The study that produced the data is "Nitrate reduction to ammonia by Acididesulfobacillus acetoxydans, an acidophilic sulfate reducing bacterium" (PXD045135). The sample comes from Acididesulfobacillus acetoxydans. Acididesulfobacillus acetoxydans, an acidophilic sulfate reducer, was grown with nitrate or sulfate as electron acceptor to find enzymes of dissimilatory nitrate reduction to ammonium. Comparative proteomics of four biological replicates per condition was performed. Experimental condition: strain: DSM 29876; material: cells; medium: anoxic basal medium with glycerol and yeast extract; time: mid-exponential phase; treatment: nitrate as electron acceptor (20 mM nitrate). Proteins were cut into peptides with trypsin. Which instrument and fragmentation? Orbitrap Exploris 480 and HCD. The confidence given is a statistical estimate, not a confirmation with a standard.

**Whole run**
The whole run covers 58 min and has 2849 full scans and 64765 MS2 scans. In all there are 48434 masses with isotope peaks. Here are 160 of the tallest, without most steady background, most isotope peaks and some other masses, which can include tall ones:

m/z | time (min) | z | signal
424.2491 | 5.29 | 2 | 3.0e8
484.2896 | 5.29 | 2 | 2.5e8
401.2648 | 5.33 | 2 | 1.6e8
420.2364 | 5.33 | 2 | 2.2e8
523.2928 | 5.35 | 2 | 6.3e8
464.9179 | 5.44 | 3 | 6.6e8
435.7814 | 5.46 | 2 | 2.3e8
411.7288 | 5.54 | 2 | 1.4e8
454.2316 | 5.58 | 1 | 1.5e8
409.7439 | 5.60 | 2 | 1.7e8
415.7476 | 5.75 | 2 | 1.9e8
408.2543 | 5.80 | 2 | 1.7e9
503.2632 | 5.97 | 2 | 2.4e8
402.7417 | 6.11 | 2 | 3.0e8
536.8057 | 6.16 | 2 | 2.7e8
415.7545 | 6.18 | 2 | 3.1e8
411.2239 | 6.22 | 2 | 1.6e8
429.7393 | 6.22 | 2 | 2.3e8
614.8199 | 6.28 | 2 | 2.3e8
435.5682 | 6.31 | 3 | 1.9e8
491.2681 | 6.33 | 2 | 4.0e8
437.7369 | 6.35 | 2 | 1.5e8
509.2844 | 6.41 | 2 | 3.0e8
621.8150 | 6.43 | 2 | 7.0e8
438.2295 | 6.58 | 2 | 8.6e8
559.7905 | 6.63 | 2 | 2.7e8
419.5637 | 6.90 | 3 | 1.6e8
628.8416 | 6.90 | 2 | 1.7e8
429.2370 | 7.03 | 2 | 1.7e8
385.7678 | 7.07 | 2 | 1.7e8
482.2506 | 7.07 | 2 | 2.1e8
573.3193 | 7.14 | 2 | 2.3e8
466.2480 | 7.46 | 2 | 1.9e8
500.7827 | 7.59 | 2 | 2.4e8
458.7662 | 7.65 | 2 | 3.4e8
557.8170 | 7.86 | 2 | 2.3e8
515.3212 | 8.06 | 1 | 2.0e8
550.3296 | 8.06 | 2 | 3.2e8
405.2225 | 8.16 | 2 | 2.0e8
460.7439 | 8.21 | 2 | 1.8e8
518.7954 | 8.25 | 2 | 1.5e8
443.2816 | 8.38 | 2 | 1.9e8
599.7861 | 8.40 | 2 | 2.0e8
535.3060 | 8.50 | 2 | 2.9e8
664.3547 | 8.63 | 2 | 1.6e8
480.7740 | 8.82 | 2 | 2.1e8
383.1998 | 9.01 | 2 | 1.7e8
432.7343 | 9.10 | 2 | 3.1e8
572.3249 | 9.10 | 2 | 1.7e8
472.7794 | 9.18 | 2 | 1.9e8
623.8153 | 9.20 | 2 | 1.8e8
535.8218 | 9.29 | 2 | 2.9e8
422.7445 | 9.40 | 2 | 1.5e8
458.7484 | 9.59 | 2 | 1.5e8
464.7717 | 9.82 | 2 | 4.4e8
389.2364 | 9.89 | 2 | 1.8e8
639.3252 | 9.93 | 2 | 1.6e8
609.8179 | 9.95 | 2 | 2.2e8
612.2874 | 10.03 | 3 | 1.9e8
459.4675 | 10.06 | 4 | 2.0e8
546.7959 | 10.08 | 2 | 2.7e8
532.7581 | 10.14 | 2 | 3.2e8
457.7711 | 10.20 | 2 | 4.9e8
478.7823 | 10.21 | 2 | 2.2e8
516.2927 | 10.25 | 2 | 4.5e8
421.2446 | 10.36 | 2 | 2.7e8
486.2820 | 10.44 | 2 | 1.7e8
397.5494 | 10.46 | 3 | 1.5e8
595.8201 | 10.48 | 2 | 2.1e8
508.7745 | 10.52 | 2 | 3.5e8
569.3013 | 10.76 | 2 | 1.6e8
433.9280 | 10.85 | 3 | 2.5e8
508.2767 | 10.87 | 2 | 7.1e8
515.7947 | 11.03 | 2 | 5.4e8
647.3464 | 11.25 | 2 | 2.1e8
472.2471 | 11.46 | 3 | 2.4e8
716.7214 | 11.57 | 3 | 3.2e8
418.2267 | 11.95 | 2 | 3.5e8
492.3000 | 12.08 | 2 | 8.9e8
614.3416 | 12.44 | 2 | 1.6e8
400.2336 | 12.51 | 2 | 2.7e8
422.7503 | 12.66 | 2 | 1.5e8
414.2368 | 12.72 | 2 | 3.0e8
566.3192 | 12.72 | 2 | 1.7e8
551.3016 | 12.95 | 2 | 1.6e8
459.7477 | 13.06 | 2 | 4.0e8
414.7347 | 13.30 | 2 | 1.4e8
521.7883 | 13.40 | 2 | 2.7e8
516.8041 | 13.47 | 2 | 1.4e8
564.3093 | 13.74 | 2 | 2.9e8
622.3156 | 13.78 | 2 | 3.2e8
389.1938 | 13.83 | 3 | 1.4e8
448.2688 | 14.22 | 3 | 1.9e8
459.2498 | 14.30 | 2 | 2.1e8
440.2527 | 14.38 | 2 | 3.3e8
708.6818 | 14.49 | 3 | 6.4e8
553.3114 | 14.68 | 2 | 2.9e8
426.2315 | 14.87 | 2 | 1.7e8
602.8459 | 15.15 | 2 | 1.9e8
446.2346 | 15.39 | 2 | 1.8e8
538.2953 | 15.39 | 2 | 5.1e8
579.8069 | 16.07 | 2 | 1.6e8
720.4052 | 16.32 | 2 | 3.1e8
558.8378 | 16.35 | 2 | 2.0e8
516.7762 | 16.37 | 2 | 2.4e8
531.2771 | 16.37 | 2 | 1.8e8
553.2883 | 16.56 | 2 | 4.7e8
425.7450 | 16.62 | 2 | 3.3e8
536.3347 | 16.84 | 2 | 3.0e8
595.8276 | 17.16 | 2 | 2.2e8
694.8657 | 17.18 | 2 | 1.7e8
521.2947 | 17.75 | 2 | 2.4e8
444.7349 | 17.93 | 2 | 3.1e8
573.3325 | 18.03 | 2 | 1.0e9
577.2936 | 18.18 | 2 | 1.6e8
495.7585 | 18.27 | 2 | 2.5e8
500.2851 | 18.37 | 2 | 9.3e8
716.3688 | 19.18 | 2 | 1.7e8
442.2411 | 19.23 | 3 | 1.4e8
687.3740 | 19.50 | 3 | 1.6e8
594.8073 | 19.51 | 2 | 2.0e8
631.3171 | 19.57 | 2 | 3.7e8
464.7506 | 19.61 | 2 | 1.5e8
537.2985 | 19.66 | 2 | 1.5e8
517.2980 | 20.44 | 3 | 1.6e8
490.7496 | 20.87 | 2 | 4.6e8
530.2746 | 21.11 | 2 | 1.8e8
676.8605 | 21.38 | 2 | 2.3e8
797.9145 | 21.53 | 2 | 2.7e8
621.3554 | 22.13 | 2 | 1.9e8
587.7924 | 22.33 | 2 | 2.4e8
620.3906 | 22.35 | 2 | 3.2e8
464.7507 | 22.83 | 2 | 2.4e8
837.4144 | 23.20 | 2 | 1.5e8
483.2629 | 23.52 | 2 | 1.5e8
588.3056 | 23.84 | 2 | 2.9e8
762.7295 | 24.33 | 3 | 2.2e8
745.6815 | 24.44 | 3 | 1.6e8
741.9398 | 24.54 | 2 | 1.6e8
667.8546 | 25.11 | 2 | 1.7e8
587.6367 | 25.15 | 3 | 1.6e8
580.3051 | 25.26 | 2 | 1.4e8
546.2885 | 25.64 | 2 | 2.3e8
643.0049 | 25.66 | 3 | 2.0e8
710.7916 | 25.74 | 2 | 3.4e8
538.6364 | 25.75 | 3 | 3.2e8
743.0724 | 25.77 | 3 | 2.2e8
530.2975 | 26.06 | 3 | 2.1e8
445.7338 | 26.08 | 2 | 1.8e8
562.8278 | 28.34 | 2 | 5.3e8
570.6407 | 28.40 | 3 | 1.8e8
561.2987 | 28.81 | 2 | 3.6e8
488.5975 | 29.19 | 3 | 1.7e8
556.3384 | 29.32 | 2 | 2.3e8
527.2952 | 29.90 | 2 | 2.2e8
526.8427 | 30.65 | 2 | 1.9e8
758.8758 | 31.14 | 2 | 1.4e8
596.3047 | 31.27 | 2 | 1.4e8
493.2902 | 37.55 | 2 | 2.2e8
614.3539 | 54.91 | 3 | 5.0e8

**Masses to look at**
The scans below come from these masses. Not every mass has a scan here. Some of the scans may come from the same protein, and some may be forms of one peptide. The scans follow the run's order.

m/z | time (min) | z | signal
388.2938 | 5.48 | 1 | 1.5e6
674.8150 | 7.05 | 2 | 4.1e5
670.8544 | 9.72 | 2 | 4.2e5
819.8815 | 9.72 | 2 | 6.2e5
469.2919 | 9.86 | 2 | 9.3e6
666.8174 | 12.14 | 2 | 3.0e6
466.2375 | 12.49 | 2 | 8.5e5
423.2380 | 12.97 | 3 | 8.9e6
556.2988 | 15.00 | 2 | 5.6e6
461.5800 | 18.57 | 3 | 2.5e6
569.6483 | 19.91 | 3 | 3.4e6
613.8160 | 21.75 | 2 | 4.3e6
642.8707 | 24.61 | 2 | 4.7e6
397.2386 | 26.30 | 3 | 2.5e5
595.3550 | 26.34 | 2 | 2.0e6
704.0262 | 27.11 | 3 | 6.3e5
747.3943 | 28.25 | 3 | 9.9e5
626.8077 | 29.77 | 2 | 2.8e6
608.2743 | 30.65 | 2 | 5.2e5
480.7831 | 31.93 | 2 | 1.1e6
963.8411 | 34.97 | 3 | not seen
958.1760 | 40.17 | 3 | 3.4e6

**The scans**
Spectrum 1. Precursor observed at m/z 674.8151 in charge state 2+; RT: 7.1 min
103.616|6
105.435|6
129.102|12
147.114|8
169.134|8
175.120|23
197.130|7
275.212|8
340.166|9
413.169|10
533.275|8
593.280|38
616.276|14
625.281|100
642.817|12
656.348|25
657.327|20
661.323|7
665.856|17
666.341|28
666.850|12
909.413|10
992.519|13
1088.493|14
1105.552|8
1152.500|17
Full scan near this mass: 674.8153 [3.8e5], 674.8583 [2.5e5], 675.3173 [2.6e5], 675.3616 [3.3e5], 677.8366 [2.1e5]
Likeliest peptide: VPGGETM(ox)QGVSDR
Assignment confidence: 0.99
Close rivals: n/a
From: Histidine phosphatase superfamily (DEACI_1927, A0A8S0VWV4)
Ions assigned: a(2) 169.134, y(1) 175.120, b(2) 197.130, y(5) 533.275, y(12)-CH4SO++ 593.280, y(12)-H2O++ 616.276, y(12)++ 625.281, prec-CH4SO++ 642.817, y(6) 661.323, y(8) 909.413, y(11) 1152.500

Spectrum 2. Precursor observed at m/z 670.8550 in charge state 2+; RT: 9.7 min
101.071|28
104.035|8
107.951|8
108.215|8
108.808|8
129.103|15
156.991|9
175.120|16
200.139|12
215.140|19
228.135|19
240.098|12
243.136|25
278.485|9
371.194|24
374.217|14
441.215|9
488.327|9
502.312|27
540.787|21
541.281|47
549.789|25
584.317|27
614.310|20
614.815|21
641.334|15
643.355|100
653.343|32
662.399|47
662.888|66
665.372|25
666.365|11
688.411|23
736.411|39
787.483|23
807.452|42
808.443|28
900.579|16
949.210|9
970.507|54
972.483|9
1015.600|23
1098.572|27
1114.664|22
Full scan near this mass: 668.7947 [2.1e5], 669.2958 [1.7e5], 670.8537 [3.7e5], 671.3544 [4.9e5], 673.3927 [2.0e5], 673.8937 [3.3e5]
Likeliest peptide: IEQYAAYKAQR
Assignment confidence: 0.99
Close rivals: n/a
From: DNA polymerase I (polA, A0A8S0WPX1)
Ions assigned: immonium Q 101.071, y(1) 175.120, a(2) 215.140, b(2) 243.136, b(3) 371.194, y(3) 374.217, y(4) 502.312, y(9)-NH3++ 541.281, y(9)++ 549.789, y(10)++ 614.310, y(10)++ iso1 614.815, y(5) 665.372, y(6) 736.411, y(7) 807.452, y(8) 970.507, y(9) 1098.572

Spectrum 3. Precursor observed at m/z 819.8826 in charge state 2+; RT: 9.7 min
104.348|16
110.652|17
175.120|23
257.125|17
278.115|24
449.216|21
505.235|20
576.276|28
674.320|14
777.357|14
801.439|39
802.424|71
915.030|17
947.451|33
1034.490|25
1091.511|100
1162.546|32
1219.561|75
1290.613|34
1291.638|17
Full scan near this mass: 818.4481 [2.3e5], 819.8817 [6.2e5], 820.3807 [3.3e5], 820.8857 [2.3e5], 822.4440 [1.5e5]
Likeliest peptide: YGGAAGAGSGAGSVAGSADR
Assignment confidence: 0.99
Close rivals: n/a
From: DNA polymerase I (polA, A0A8S0WPX1)
Ions assigned: y(1) 175.120, internal-GGAA 257.125, b(3) 278.115, y(5) 505.235, y(6) 576.276, y(11) 947.451, y(12) 1034.490, y(13) 1091.511, y(14) 1162.546, y(15) 1219.561, y(16) 1290.613

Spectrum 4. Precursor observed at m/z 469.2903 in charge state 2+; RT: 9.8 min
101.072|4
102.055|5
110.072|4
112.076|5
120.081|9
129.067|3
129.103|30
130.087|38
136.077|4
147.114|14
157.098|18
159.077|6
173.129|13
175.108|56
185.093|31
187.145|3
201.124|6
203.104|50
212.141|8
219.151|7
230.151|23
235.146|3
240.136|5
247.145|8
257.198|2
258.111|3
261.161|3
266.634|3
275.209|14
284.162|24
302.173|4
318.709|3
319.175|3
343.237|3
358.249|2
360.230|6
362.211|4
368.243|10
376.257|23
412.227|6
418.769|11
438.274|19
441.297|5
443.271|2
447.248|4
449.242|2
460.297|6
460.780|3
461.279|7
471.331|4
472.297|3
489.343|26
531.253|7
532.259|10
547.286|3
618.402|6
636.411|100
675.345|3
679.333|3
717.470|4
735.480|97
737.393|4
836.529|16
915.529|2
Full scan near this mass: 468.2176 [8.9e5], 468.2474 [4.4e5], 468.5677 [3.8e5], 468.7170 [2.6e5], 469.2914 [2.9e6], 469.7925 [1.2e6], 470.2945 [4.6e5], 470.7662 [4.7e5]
Likeliest peptide: TTVFLTKK
Assignment confidence: 0.99
Close rivals: n/a
From: DNA polymerase I (polA, A0A8S0WPX1)
Ions assigned: immonium F 120.081, y(1)-H2O 129.103, y(1)-NH3 130.087, y(1) 147.114, internal-TV-CO 173.129, a(2) 175.108, b(2)-H2O 185.093, internal-TV 201.124, b(2) 203.104, internal-TK-H2O 212.141, internal-VF-CO 219.151, internal-TK 230.151, internal-VF 247.145, y(2)-H2O 257.198, internal-FL 261.161, y(2) 275.209, b(3)-H2O 284.162, b(3) 302.173, y(5)++ 318.709, internal-LTK 343.237, y(3)-H2O 358.249, internal-VFL 360.230, internal-FLT 362.211, y(6)++ 368.243, y(3) 376.257, y(7)++ 418.769, b(4) 449.242, prec-NH3++ 460.780, internal-TVFL 461.279, y(4)-H2O 471.331, y(4) 489.343, y(5)-H2O 618.402, y(5) 636.411, y(6)-H2O 717.470, y(6) 735.480, y(7) 836.529

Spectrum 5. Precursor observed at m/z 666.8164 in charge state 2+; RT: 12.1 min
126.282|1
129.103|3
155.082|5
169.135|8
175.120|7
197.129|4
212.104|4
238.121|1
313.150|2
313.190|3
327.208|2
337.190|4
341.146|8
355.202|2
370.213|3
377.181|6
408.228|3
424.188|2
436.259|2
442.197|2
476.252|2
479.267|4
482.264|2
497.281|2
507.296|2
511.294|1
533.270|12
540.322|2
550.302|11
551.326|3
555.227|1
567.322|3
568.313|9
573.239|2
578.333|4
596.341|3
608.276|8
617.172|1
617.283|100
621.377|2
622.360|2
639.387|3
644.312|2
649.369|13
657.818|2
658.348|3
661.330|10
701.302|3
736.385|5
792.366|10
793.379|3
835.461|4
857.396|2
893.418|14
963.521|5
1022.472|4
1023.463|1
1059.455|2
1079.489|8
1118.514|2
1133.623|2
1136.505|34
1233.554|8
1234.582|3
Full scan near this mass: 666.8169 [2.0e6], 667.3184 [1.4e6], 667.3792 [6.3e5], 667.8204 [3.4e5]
Relative to scan 1, the neutral mass is about 16.00 Da lighter. The peaks in common include scan 1's b(2), y(1), y(5) and y(6). Shifted by that mass, divided by the ion's charge: scan 1's y(8) to 893.418, y(11) to 1136.505, y(12)++ to 617.283.
Likeliest peptide: VPGGETMQGVSDR
Assignment confidence: 0.99
Close rivals: n/a
From: Histidine phosphatase superfamily (DEACI_1927, A0A8S0VWV4)
Ions assigned: internal-PG 155.082, a(2) 169.135, y(1) 175.120, b(2) 197.129, internal-PGG 212.104, internal-PGGE 341.146, y(3) 377.181, internal-PGGET 442.197, y(4) 476.252, y(5) 533.270, internal-PGGETM 573.239, y(12)-H2O++ 608.276, y(12)++ 617.283, prec-H2O++ 657.818, y(6) 661.330, y(7) 792.366, b(9) 857.396, y(8) 893.418, y(9) 1022.472, y(10) 1079.489, y(11) 1136.505, y(12) 1233.554

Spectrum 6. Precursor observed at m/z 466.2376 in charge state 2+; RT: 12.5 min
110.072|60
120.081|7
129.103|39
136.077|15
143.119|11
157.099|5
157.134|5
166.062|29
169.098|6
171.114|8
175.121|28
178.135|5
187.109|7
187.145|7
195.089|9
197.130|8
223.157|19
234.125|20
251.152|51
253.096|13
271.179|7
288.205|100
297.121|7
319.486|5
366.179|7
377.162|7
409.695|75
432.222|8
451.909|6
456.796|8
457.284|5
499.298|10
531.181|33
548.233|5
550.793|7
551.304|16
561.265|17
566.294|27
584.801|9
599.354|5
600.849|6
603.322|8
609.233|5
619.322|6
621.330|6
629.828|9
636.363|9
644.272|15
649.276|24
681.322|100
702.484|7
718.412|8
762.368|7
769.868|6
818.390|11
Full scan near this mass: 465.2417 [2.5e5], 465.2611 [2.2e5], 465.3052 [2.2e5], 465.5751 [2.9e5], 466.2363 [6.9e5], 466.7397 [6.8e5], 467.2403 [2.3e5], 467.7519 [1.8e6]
Likeliest peptide: LHDYDLR
Assignment confidence: 0.95
Close rivals: n/a
From: DNA polymerase I (polA, A0A8S0WPX1)
Ions assigned: immonium H 110.072, immonium Y 136.077, y(1) 175.121, a(2) 223.157, b(2) 251.152, internal-HD 253.096, y(2)-NH3 271.179, y(2) 288.205, b(3) 366.179, y(6)++ 409.695, y(4) 566.294, b(5) 644.272, y(5) 681.322, y(6) 818.390

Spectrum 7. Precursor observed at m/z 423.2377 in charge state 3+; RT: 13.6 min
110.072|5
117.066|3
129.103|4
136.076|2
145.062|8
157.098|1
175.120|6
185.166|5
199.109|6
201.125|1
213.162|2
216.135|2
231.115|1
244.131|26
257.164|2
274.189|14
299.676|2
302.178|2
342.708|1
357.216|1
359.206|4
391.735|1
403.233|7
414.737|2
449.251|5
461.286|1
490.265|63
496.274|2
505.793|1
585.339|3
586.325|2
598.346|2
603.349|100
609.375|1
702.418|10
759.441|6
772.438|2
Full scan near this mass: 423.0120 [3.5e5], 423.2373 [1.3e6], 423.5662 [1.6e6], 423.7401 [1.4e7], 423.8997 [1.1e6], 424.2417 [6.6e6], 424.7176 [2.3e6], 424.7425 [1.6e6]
Likeliest peptide: RIPELYHPSR
Assignment confidence: 0.90
Close rivals: n/a
From: DNA polymerase I (polA, A0A8S0WPX1)
Ions assigned: immonium H 110.072, immonium Y 136.076, y(1) 175.120, y(3) 359.206, b(5) 609.375, b(6) 772.438
Further peaks fit a co-eluting peptide: SGVLSEVR, charge 2, m/z 423.74; its peaks: b(2) 145.062, b(3) 244.131, y(2) 274.189, b(4) 357.216, y(3) 403.233, y(4) 490.265, y(5) 603.349, y(6) 702.418, y(7) 759.441

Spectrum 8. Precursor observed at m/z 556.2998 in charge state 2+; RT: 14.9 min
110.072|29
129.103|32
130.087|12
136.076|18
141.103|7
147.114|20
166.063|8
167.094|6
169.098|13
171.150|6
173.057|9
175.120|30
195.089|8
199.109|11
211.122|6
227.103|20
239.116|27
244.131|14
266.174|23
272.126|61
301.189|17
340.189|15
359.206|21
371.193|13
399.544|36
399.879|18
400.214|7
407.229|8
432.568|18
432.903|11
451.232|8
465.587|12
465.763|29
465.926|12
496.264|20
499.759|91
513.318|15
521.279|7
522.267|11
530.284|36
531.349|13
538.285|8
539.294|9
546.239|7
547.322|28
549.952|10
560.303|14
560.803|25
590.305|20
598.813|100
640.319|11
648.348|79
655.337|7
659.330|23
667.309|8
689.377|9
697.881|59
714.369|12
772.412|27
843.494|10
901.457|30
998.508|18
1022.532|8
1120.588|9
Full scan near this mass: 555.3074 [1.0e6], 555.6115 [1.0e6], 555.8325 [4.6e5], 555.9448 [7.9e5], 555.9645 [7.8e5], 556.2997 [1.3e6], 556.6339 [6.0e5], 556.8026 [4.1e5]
Likeliest peptide: IPELYHPSR
Assignment confidence: 0.99
Close rivals: n/a
From: DNA polymerase I (polA, A0A8S0WPX1)
Ions assigned: immonium H 110.072, immonium Y 136.076, y(1) 175.120, b(3) 340.189, y(3) 359.206, y(7)++ 451.232, y(4) 496.264, y(8)++ 499.759, y(5) 659.330, y(6) 772.412, y(7) 901.457, y(8) 998.508

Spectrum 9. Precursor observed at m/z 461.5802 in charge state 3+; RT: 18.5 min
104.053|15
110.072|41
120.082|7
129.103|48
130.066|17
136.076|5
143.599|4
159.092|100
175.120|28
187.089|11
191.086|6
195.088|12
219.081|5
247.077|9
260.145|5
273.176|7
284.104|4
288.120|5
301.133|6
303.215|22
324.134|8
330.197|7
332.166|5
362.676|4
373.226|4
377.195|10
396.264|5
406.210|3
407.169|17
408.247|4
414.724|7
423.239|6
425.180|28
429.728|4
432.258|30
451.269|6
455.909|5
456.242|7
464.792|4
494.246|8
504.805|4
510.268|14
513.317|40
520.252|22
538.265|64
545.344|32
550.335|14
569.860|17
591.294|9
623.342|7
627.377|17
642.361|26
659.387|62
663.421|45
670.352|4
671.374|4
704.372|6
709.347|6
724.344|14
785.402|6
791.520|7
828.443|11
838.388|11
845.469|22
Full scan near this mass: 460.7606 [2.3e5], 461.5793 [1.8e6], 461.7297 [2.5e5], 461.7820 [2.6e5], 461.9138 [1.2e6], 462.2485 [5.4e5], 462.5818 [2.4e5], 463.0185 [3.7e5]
Likeliest peptide: HGETLWNLEKR
Assignment confidence: 0.99
Close rivals: n/a
From: Histidine phosphatase superfamily (DEACI_1927, A0A8S0VWV4)
Ions assigned: immonium H 110.072, y(2)-NH3++ 143.599, immonium W 159.092, y(1) 175.120, b(2) 195.088, y(4)++ 273.176, internal-GET 288.120, internal-WN 301.133, y(2) 303.215, b(3) 324.134, y(5)++ 330.197, b(6)++ 362.676, b(4)-H2O 407.169, y(6)-NH3++ 414.724, y(6)++ 423.239, b(4) 425.180, y(3) 432.258, a(5) 510.268, b(5)-H2O 520.252, b(5) 538.265, y(4) 545.344, y(10)++ 623.342, y(5)-NH3 642.361, y(5) 659.387, b(6) 724.344, y(6)-NH3 828.443, b(7) 838.388, y(6) 845.469

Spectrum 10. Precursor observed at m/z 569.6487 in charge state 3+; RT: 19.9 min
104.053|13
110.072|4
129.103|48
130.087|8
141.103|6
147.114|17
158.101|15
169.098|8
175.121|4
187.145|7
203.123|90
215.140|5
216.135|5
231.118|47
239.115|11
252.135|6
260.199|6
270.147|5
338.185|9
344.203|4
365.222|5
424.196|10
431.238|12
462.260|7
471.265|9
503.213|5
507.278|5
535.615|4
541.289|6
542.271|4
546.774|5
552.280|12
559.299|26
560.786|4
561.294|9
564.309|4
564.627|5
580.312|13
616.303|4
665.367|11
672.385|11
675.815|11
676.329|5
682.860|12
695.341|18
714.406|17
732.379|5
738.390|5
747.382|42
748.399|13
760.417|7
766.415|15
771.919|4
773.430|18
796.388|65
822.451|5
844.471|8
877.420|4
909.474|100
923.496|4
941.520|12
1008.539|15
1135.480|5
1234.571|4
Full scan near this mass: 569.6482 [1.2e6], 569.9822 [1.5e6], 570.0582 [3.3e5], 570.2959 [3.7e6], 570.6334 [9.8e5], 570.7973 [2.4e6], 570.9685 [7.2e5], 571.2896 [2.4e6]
Likeliest peptide: THVVDLTPATIQANAR
Assignment confidence: 0.99
Close rivals: n/a
From: Glucosamine-6-phosphate deaminase (nagB, A0A8S0W452)
Ions assigned: immonium H 110.072, y(1) 175.121, b(2) 239.115, internal-TPA-H2O 252.135, internal-TPA 270.147, b(3) 338.185, y(4) 431.238, y(9)-H2O++ 462.260, y(9)++ 471.265, y(5)-NH3 542.271, b(5) 552.280, y(5) 559.299, b(6) 665.367, y(6) 672.385, b(7)-H2O 748.399, b(7) 766.415, y(7) 773.430, y(8) 844.471, y(9) 941.520

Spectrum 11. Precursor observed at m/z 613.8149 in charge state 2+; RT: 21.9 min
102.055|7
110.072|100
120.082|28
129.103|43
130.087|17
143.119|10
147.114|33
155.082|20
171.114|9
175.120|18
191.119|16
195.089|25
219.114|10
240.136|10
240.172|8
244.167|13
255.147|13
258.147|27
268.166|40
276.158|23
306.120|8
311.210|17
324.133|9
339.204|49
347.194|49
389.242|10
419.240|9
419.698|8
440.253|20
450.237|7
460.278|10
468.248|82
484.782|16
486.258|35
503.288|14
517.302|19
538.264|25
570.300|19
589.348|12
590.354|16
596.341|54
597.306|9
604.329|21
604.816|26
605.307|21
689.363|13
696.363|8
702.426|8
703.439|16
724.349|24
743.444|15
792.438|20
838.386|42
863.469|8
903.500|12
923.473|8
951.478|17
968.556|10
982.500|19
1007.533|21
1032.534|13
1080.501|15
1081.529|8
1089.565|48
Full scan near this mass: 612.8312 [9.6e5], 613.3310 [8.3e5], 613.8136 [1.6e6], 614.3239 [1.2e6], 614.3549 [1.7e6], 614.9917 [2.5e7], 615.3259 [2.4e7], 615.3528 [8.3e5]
Compared with scan 9, this peptide measures about 156.10 Da lighter. Shared peaks include that scan's b(2), b(3), b(5), b(6) and b(7). Shifted by that mass: that scan's y(2) to 147.114 (y(1) here), y(3) to 276.158 (y(2) here), y(4) to 389.242 (y(3) here), y(5) to 503.288 (y(4) here), y(6) to 689.363 (y(5) here).
Likeliest peptide: HGETLWNLEK
Assignment confidence: 0.99
Close rivals: n/a
From: Histidine phosphatase superfamily (DEACI_1927, A0A8S0VWV4)
Ions assigned: immonium E 102.055, immonium H 110.072, y(1)-H2O 129.103, y(1)-NH3 130.087, y(1) 147.114, b(2) 195.089, y(2)-H2O 258.147, y(2) 276.158, b(3)-H2O 306.120, b(3) 324.133, y(3) 389.242, b(7)++ 419.698, y(4)-NH3 486.258, y(4) 503.288, b(5) 538.264, prec-H2O++ 604.816, prec-NH3++ 605.307, y(5) 689.363, b(6) 724.349, b(7) 838.386, y(7) 903.500, a(8) 923.473, b(8) 951.478, y(8) 1032.534, b(9) 1080.501, y(9) 1089.565

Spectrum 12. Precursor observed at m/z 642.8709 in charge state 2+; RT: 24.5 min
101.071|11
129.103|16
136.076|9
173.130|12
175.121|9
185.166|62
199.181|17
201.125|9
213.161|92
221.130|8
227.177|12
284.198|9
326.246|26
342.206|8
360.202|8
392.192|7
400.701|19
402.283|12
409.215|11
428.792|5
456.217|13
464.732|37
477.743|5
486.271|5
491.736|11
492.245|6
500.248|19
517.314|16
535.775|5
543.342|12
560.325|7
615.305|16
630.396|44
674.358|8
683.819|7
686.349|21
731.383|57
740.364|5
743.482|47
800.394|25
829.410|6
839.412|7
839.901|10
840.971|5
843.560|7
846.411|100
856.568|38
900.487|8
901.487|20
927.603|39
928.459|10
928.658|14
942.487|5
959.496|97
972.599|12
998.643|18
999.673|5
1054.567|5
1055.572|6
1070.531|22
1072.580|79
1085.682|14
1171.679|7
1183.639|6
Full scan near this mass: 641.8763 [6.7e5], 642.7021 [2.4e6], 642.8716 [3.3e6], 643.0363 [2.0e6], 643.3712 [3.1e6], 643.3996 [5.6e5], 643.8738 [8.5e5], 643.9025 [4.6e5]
Likeliest peptide: IVILDGNSLANR
Assignment confidence: 0.99
Close rivals: n/a
From: DNA polymerase I (polA, A0A8S0WPX1)
Ions assigned: internal-SL-CO 173.130, y(1) 175.121, a(2) 185.166, internal-IL-CO 199.181, internal-SL 201.125, b(2) 213.161, internal-IL 227.177, b(3) 326.246, internal-ILD 342.206, y(3) 360.202, y(6) 674.358, y(7) 731.383, y(8) 846.411, y(9) 959.496, y(10)-H2O 1054.567, y(10)-H2O iso1 1055.572, y(10) 1072.580
Further peaks fit a co-eluting peptide: LRSEEANQAALLLDRVK, charge 3, m/z 642.70; its peaks: y(3) 402.283, b(4) 486.271, y(4) 517.314, y(5) 630.396, b(6) 686.349, y(6) 743.482, b(7) 800.394, y(7) 856.568, y(8) 927.603, b(8) 928.459, y(9) 998.643, b(10) 1070.531

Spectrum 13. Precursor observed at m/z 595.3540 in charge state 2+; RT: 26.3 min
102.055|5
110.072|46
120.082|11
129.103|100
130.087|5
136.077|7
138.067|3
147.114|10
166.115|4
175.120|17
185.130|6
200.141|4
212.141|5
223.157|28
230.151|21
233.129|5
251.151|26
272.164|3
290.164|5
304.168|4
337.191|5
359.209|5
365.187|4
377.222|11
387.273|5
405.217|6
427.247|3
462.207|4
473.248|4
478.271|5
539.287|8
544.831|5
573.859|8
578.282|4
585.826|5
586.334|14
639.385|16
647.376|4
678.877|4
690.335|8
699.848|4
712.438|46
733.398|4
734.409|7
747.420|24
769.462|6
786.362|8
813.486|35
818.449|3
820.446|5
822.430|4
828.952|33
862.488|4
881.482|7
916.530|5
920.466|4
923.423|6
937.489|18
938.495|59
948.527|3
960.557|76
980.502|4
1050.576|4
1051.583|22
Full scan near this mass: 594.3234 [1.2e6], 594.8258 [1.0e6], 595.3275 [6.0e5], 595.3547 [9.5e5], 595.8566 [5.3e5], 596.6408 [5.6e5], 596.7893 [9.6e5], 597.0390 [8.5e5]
Likeliest peptide: TKFTPLDLVR
Assignment confidence: 0.99
Close rivals: n/a
From: DNA polymerase I (polA, A0A8S0WPX1)
Ions assigned: immonium F 120.082, y(1) 175.120, b(2)-H2O 212.141, b(2) 230.151, b(3)-H2O 359.209, b(3) 377.222, y(3) 387.273, b(4) 478.271, y(9)++ 544.831, y(6) 712.438, y(7) 813.486, y(8) 960.557
Further peaks fit a co-eluting peptide: HLGFFLGGPSR, charge 2, m/z 594.32; its peaks: b(2) 251.151, y(5) 473.248, y(6) 586.334, y(7) 733.398, y(9) 937.489, y(10) 1050.576

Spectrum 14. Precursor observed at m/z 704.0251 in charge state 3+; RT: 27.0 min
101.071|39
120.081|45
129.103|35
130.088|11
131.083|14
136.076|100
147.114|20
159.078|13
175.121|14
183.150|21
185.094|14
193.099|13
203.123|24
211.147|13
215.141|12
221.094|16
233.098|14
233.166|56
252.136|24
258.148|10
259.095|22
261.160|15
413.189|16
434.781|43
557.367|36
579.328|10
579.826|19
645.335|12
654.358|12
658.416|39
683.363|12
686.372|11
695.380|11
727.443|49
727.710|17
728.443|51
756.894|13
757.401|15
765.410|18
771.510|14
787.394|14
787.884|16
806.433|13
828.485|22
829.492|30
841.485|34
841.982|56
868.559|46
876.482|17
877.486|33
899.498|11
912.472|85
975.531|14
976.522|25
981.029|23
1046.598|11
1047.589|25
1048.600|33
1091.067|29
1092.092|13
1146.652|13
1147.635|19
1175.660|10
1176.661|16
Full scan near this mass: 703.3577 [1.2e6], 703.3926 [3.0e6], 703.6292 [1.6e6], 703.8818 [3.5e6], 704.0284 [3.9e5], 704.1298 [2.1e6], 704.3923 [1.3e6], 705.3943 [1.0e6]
Likeliest peptide: SAQPDVFAVWDTEPHRVR
Assignment confidence: 0.90
Close rivals: n/a
From: Histidine phosphatase superfamily (DEACI_1927, A0A8S0VWV4)
Ions assigned: immonium Q 101.071, immonium F 120.081, a(2) 131.083, b(2) 159.078, y(1) 175.121, y(11)++ 683.363, y(12)++ 756.894, y(12)++ iso1 757.401, y(13)++ 806.433, y(7)-H2O 876.482, y(15)++ 912.472

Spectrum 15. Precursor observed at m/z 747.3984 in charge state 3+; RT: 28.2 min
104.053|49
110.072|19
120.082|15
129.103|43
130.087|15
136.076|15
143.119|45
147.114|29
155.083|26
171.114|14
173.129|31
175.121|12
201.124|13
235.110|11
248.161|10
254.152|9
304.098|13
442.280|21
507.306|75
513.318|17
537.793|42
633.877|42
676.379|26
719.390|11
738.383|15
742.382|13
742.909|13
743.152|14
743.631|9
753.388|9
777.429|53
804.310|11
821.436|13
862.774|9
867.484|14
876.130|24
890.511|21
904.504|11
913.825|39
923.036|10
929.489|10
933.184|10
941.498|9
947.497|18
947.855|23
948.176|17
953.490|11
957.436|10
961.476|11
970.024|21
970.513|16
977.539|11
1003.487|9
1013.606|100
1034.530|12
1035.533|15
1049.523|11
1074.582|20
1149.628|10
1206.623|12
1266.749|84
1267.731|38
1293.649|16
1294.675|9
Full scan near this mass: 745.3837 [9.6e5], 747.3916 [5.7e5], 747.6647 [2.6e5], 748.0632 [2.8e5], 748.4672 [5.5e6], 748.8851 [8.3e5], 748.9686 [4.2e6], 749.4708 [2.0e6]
Likeliest peptide: GLMGDASDNIPGVPGIGEKTALK
Assignment confidence: 0.90
Close rivals: n/a
From: DNA polymerase I (polA, A0A8S0WPX1)
Ions assigned: immonium M 104.053, y(1)-H2O 129.103, y(1)-NH3 130.087, a(2) 143.119, y(1) 147.114, b(2) 171.114, internal-PGV 254.152, internal-MGD 304.098, y(10)++ 507.306, y(13)++ 633.877, y(19)++ 941.498, y(20)++ 970.024, y(10) 1013.606, y(21)++ 1035.533, y(13) 1266.749

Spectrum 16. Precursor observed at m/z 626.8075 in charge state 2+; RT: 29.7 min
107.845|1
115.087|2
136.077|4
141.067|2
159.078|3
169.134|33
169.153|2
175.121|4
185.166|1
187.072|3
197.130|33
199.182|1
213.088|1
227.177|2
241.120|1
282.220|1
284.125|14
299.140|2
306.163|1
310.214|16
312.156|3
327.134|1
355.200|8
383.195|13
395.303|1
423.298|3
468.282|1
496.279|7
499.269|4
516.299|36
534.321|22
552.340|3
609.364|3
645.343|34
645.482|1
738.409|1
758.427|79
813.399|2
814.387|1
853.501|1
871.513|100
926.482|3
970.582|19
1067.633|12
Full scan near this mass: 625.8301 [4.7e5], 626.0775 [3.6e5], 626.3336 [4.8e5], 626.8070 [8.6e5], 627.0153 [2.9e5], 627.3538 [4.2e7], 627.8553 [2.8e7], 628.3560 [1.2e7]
Likeliest peptide: YYIEQYFAR
Assignment confidence: 0.90
Close rivals: n/a
From: DNA polymerase I (polA, A0A8S0WPX1)
Ions assigned: immonium Y 136.077, y(1) 175.121, a(2) 299.140, b(2) 327.134, y(6) 813.399, y(7) 926.482
Further peaks fit a co-eluting peptide: ADPVILEPIMR, charge 2, m/z 627.35; its peaks: b(2) 187.072, b(3) 284.125, b(4) 383.195, b(5) 496.279, y(4) 516.299, b(6) 609.364, y(5) 645.343, b(7) 738.409, y(6) 758.427, y(7) 871.513, y(8) 970.582, y(9) 1067.633

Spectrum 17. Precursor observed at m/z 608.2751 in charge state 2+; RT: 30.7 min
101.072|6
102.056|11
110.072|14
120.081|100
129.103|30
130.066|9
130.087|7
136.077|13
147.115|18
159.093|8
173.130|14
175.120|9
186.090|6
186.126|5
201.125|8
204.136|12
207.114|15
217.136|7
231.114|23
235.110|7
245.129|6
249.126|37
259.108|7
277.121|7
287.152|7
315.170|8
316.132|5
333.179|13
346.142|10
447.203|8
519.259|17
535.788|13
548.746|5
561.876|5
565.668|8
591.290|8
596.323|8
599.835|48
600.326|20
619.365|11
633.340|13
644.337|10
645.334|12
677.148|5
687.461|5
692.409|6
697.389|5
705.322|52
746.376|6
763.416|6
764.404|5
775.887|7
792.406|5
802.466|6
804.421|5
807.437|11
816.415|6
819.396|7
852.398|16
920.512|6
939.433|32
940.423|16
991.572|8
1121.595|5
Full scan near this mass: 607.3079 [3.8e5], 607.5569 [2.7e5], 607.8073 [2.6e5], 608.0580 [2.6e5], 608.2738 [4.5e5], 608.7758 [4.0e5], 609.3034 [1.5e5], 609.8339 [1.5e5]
Likeliest peptide: EFSFGEWEGK
Assignment confidence: 0.99
Close rivals: n/a
From: Histidine phosphatase superfamily (DEACI_1927, A0A8S0VWV4)
Ions assigned: a(1) 102.056, immonium F 120.081, y(1)-H2O 129.103, y(1)-NH3 130.087, y(1) 147.115, immonium W 159.093, y(2)-H2O 186.126, y(2) 204.136, internal-FS-CO 207.114, internal-FS 235.110, a(2) 249.126, b(2)-H2O 259.108, b(2) 277.121, y(3)-H2O 315.170, internal-EW 316.132, y(3) 333.179, b(3)-H2O 346.142, y(4) 519.259, y(6) 705.322, y(7) 852.398, y(8) 939.433

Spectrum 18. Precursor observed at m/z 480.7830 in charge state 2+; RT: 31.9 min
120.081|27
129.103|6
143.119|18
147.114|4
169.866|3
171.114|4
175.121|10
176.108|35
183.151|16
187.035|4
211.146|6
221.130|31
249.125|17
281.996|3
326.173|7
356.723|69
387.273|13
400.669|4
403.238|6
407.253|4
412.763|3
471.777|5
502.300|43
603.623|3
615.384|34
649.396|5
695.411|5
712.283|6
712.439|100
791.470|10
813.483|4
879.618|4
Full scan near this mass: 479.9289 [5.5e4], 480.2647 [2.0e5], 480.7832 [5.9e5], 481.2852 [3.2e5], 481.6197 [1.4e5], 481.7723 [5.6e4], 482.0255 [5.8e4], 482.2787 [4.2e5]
Compared with scan 13, this peptide measures about 229.14 Da lighter. Shared peaks include that scan's y(1), y(3), y(6) and y(7). Moved by the same mass: scan 13's b(4) to 249.125 (b(2) here).
Likeliest peptide: FTPLDLVR
Assignment confidence: 0.99
Close rivals: n/a
From: DNA polymerase I (polA, A0A8S0WPX1)
Ions assigned: immonium F 120.081, y(1) 175.121, internal-PL-CO 183.151, internal-PL 211.146, a(2) 221.130, b(2) 249.125, internal-PLD 326.173, y(6)++ 356.723, y(3) 387.273, prec-H2O++ 471.777, y(4) 502.300, y(5) 615.384, y(6)-NH3 695.411, y(6) 712.439, y(7) 813.483

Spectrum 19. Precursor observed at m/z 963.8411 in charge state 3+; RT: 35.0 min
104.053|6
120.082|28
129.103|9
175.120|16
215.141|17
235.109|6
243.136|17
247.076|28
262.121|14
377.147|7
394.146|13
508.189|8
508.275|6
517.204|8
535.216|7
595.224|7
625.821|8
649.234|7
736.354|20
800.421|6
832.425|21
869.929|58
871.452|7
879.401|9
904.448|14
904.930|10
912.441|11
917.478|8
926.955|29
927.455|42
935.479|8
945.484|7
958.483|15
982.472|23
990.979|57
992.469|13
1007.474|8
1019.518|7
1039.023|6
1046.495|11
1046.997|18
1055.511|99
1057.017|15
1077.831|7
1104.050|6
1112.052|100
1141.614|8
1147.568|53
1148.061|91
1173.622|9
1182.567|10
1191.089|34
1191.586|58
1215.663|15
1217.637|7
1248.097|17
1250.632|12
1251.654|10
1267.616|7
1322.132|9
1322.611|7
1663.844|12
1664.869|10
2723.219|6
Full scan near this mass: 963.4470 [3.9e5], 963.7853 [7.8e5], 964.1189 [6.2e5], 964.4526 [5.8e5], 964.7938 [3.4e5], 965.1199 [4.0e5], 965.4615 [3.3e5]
Likeliest peptide: EILTSPDSVLGLPTGGTPVGM(ox)YHYLVR with an M+1 precursor
Assignment confidence: 0.55
Close rivals: n/a
From: Glucosamine-6-phosphate deaminase (nagB, A0A8S0W452), if the peptide is right
Ions assigned: immonium M 104.053, y(1) 175.120, a(2) 215.141, b(2) 243.136, y(10)++ 625.821, y(15)-CH4SO++ 800.421, y(15)++ 832.425, y(17)++ 917.478, y(10) 1250.632, y(15) 1663.844

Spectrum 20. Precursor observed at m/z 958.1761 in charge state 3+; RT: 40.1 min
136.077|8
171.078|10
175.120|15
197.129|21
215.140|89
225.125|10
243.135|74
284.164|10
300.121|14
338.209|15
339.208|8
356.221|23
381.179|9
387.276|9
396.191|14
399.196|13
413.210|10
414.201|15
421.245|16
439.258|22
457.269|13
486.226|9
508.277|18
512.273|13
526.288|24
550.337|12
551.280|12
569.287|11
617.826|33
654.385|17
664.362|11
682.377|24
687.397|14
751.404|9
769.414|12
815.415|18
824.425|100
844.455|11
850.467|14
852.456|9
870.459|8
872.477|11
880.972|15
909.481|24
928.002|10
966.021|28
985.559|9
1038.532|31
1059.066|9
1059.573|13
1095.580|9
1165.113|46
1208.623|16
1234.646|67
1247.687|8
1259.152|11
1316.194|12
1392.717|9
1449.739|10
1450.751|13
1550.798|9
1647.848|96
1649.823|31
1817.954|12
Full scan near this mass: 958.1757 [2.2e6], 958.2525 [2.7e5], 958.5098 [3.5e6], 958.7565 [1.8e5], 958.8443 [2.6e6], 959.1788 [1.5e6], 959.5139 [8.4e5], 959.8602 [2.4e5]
Likeliest peptide: EILTSPDSVLGLPTGGTPVGMYHYLVR
Assignment confidence: 0.99
Close rivals: n/a
From: Glucosamine-6-phosphate deaminase (nagB, A0A8S0W452)
Ions assigned: immonium Y 136.077, y(1) 175.120, internal-PV 197.129, a(2) 215.140, b(2)-H2O 225.125, b(2) 243.135, internal-SPD 300.121, b(3)-H2O 338.209, b(3) 356.221, y(3) 387.276, internal-PTGGT 414.201, b(4)-H2O 439.258, b(4) 457.269, internal-PDSVL 512.273, b(5)-H2O 526.288, y(4) 550.337, y(10)++ 617.826, y(5) 687.397, y(15)-H2O++ 815.415, y(15)++ 824.425, y(6) 850.467, y(16)++ 880.972, y(17)++ 909.481, y(18)++ 966.021, y(8) 1038.532, y(20)++ 1059.066, y(20)++ iso1 1059.573, y(22)++ 1165.113, y(23)++ 1208.623, y(10) 1234.646, y(24)++ 1259.152, y(12) 1392.717, y(13) 1449.739, y(13) iso1 1450.751, y(14) 1550.798, y(15) 1647.848, y(17) 1817.954

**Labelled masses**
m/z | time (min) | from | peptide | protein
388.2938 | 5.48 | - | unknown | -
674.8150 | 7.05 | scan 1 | VPGGETM(ox)QGVSDR | Histidine phosphatase superfamily (A0A8S0VWV4)
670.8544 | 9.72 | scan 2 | IEQYAAYKAQR | polA
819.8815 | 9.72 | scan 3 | YGGAAGAGSGAGSVAGSADR | polA
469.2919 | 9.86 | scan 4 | TTVFLTKK | polA
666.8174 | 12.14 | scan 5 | VPGGETMQGVSDR | Histidine phosphatase superfamily (A0A8S0VWV4)
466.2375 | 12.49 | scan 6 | LHDYDLR | polA
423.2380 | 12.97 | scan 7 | RIPELYHPSR | polA
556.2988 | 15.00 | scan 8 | IPELYHPSR | polA
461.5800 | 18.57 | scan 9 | HGETLWNLEKR | Histidine phosphatase superfamily (A0A8S0VWV4)
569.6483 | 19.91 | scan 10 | THVVDLTPATIQANAR | nagB
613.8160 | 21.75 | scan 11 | HGETLWNLEK | Histidine phosphatase superfamily (A0A8S0VWV4)
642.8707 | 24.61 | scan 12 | IVILDGNSLANR | polA
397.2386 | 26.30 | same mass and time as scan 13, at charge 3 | TKFTPLDLVR | polA
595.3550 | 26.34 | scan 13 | TKFTPLDLVR | polA
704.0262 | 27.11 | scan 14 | SAQPDVFAVWDTEPHRVR | Histidine phosphatase superfamily (A0A8S0VWV4)
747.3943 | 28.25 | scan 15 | GLMGDASDNIPGVPGIGEKTALK | polA
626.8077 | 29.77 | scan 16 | YYIEQYFAR | polA
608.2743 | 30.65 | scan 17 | EFSFGEWEGK | Histidine phosphatase superfamily (A0A8S0VWV4)
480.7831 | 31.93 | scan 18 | FTPLDLVR | polA
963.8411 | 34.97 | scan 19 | EILTSPDSVLGLPTGGTPVGM(ox)YHYLVR with an M+1 precursor (uncertain) | nagB, if the peptide is right
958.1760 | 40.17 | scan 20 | EILTSPDSVLGLPTGGTPVGMYHYLVR | nagB

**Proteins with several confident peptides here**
- Scans 1, 5, 9, 11, 14 and 17: 5 peptides of Histidine phosphatase superfamily (DEACI_1927, A0A8S0VWV4). These scans cover residues 45-55, 119-128 and 135-165 of its 240 residues.
- Scans 2, 3, 4, 6, 7, 8, 12, 13, 15, 16 and 18: 11 peptides of DNA polymerase I (polA, A0A8S0WPX1). These scans cover residues 4-15, 66-76, 144-151, 180-202, 272-278, 288-307, 542-551, 848-856 and 886-895 of its 991 residues.
- Scans 10 and 20: 2 peptides of Glucosamine-6-phosphate deaminase (nagB, A0A8S0W452). These scans cover residues 23-49 and 152-167 of its 237 residues. Scan 19 may belong here too.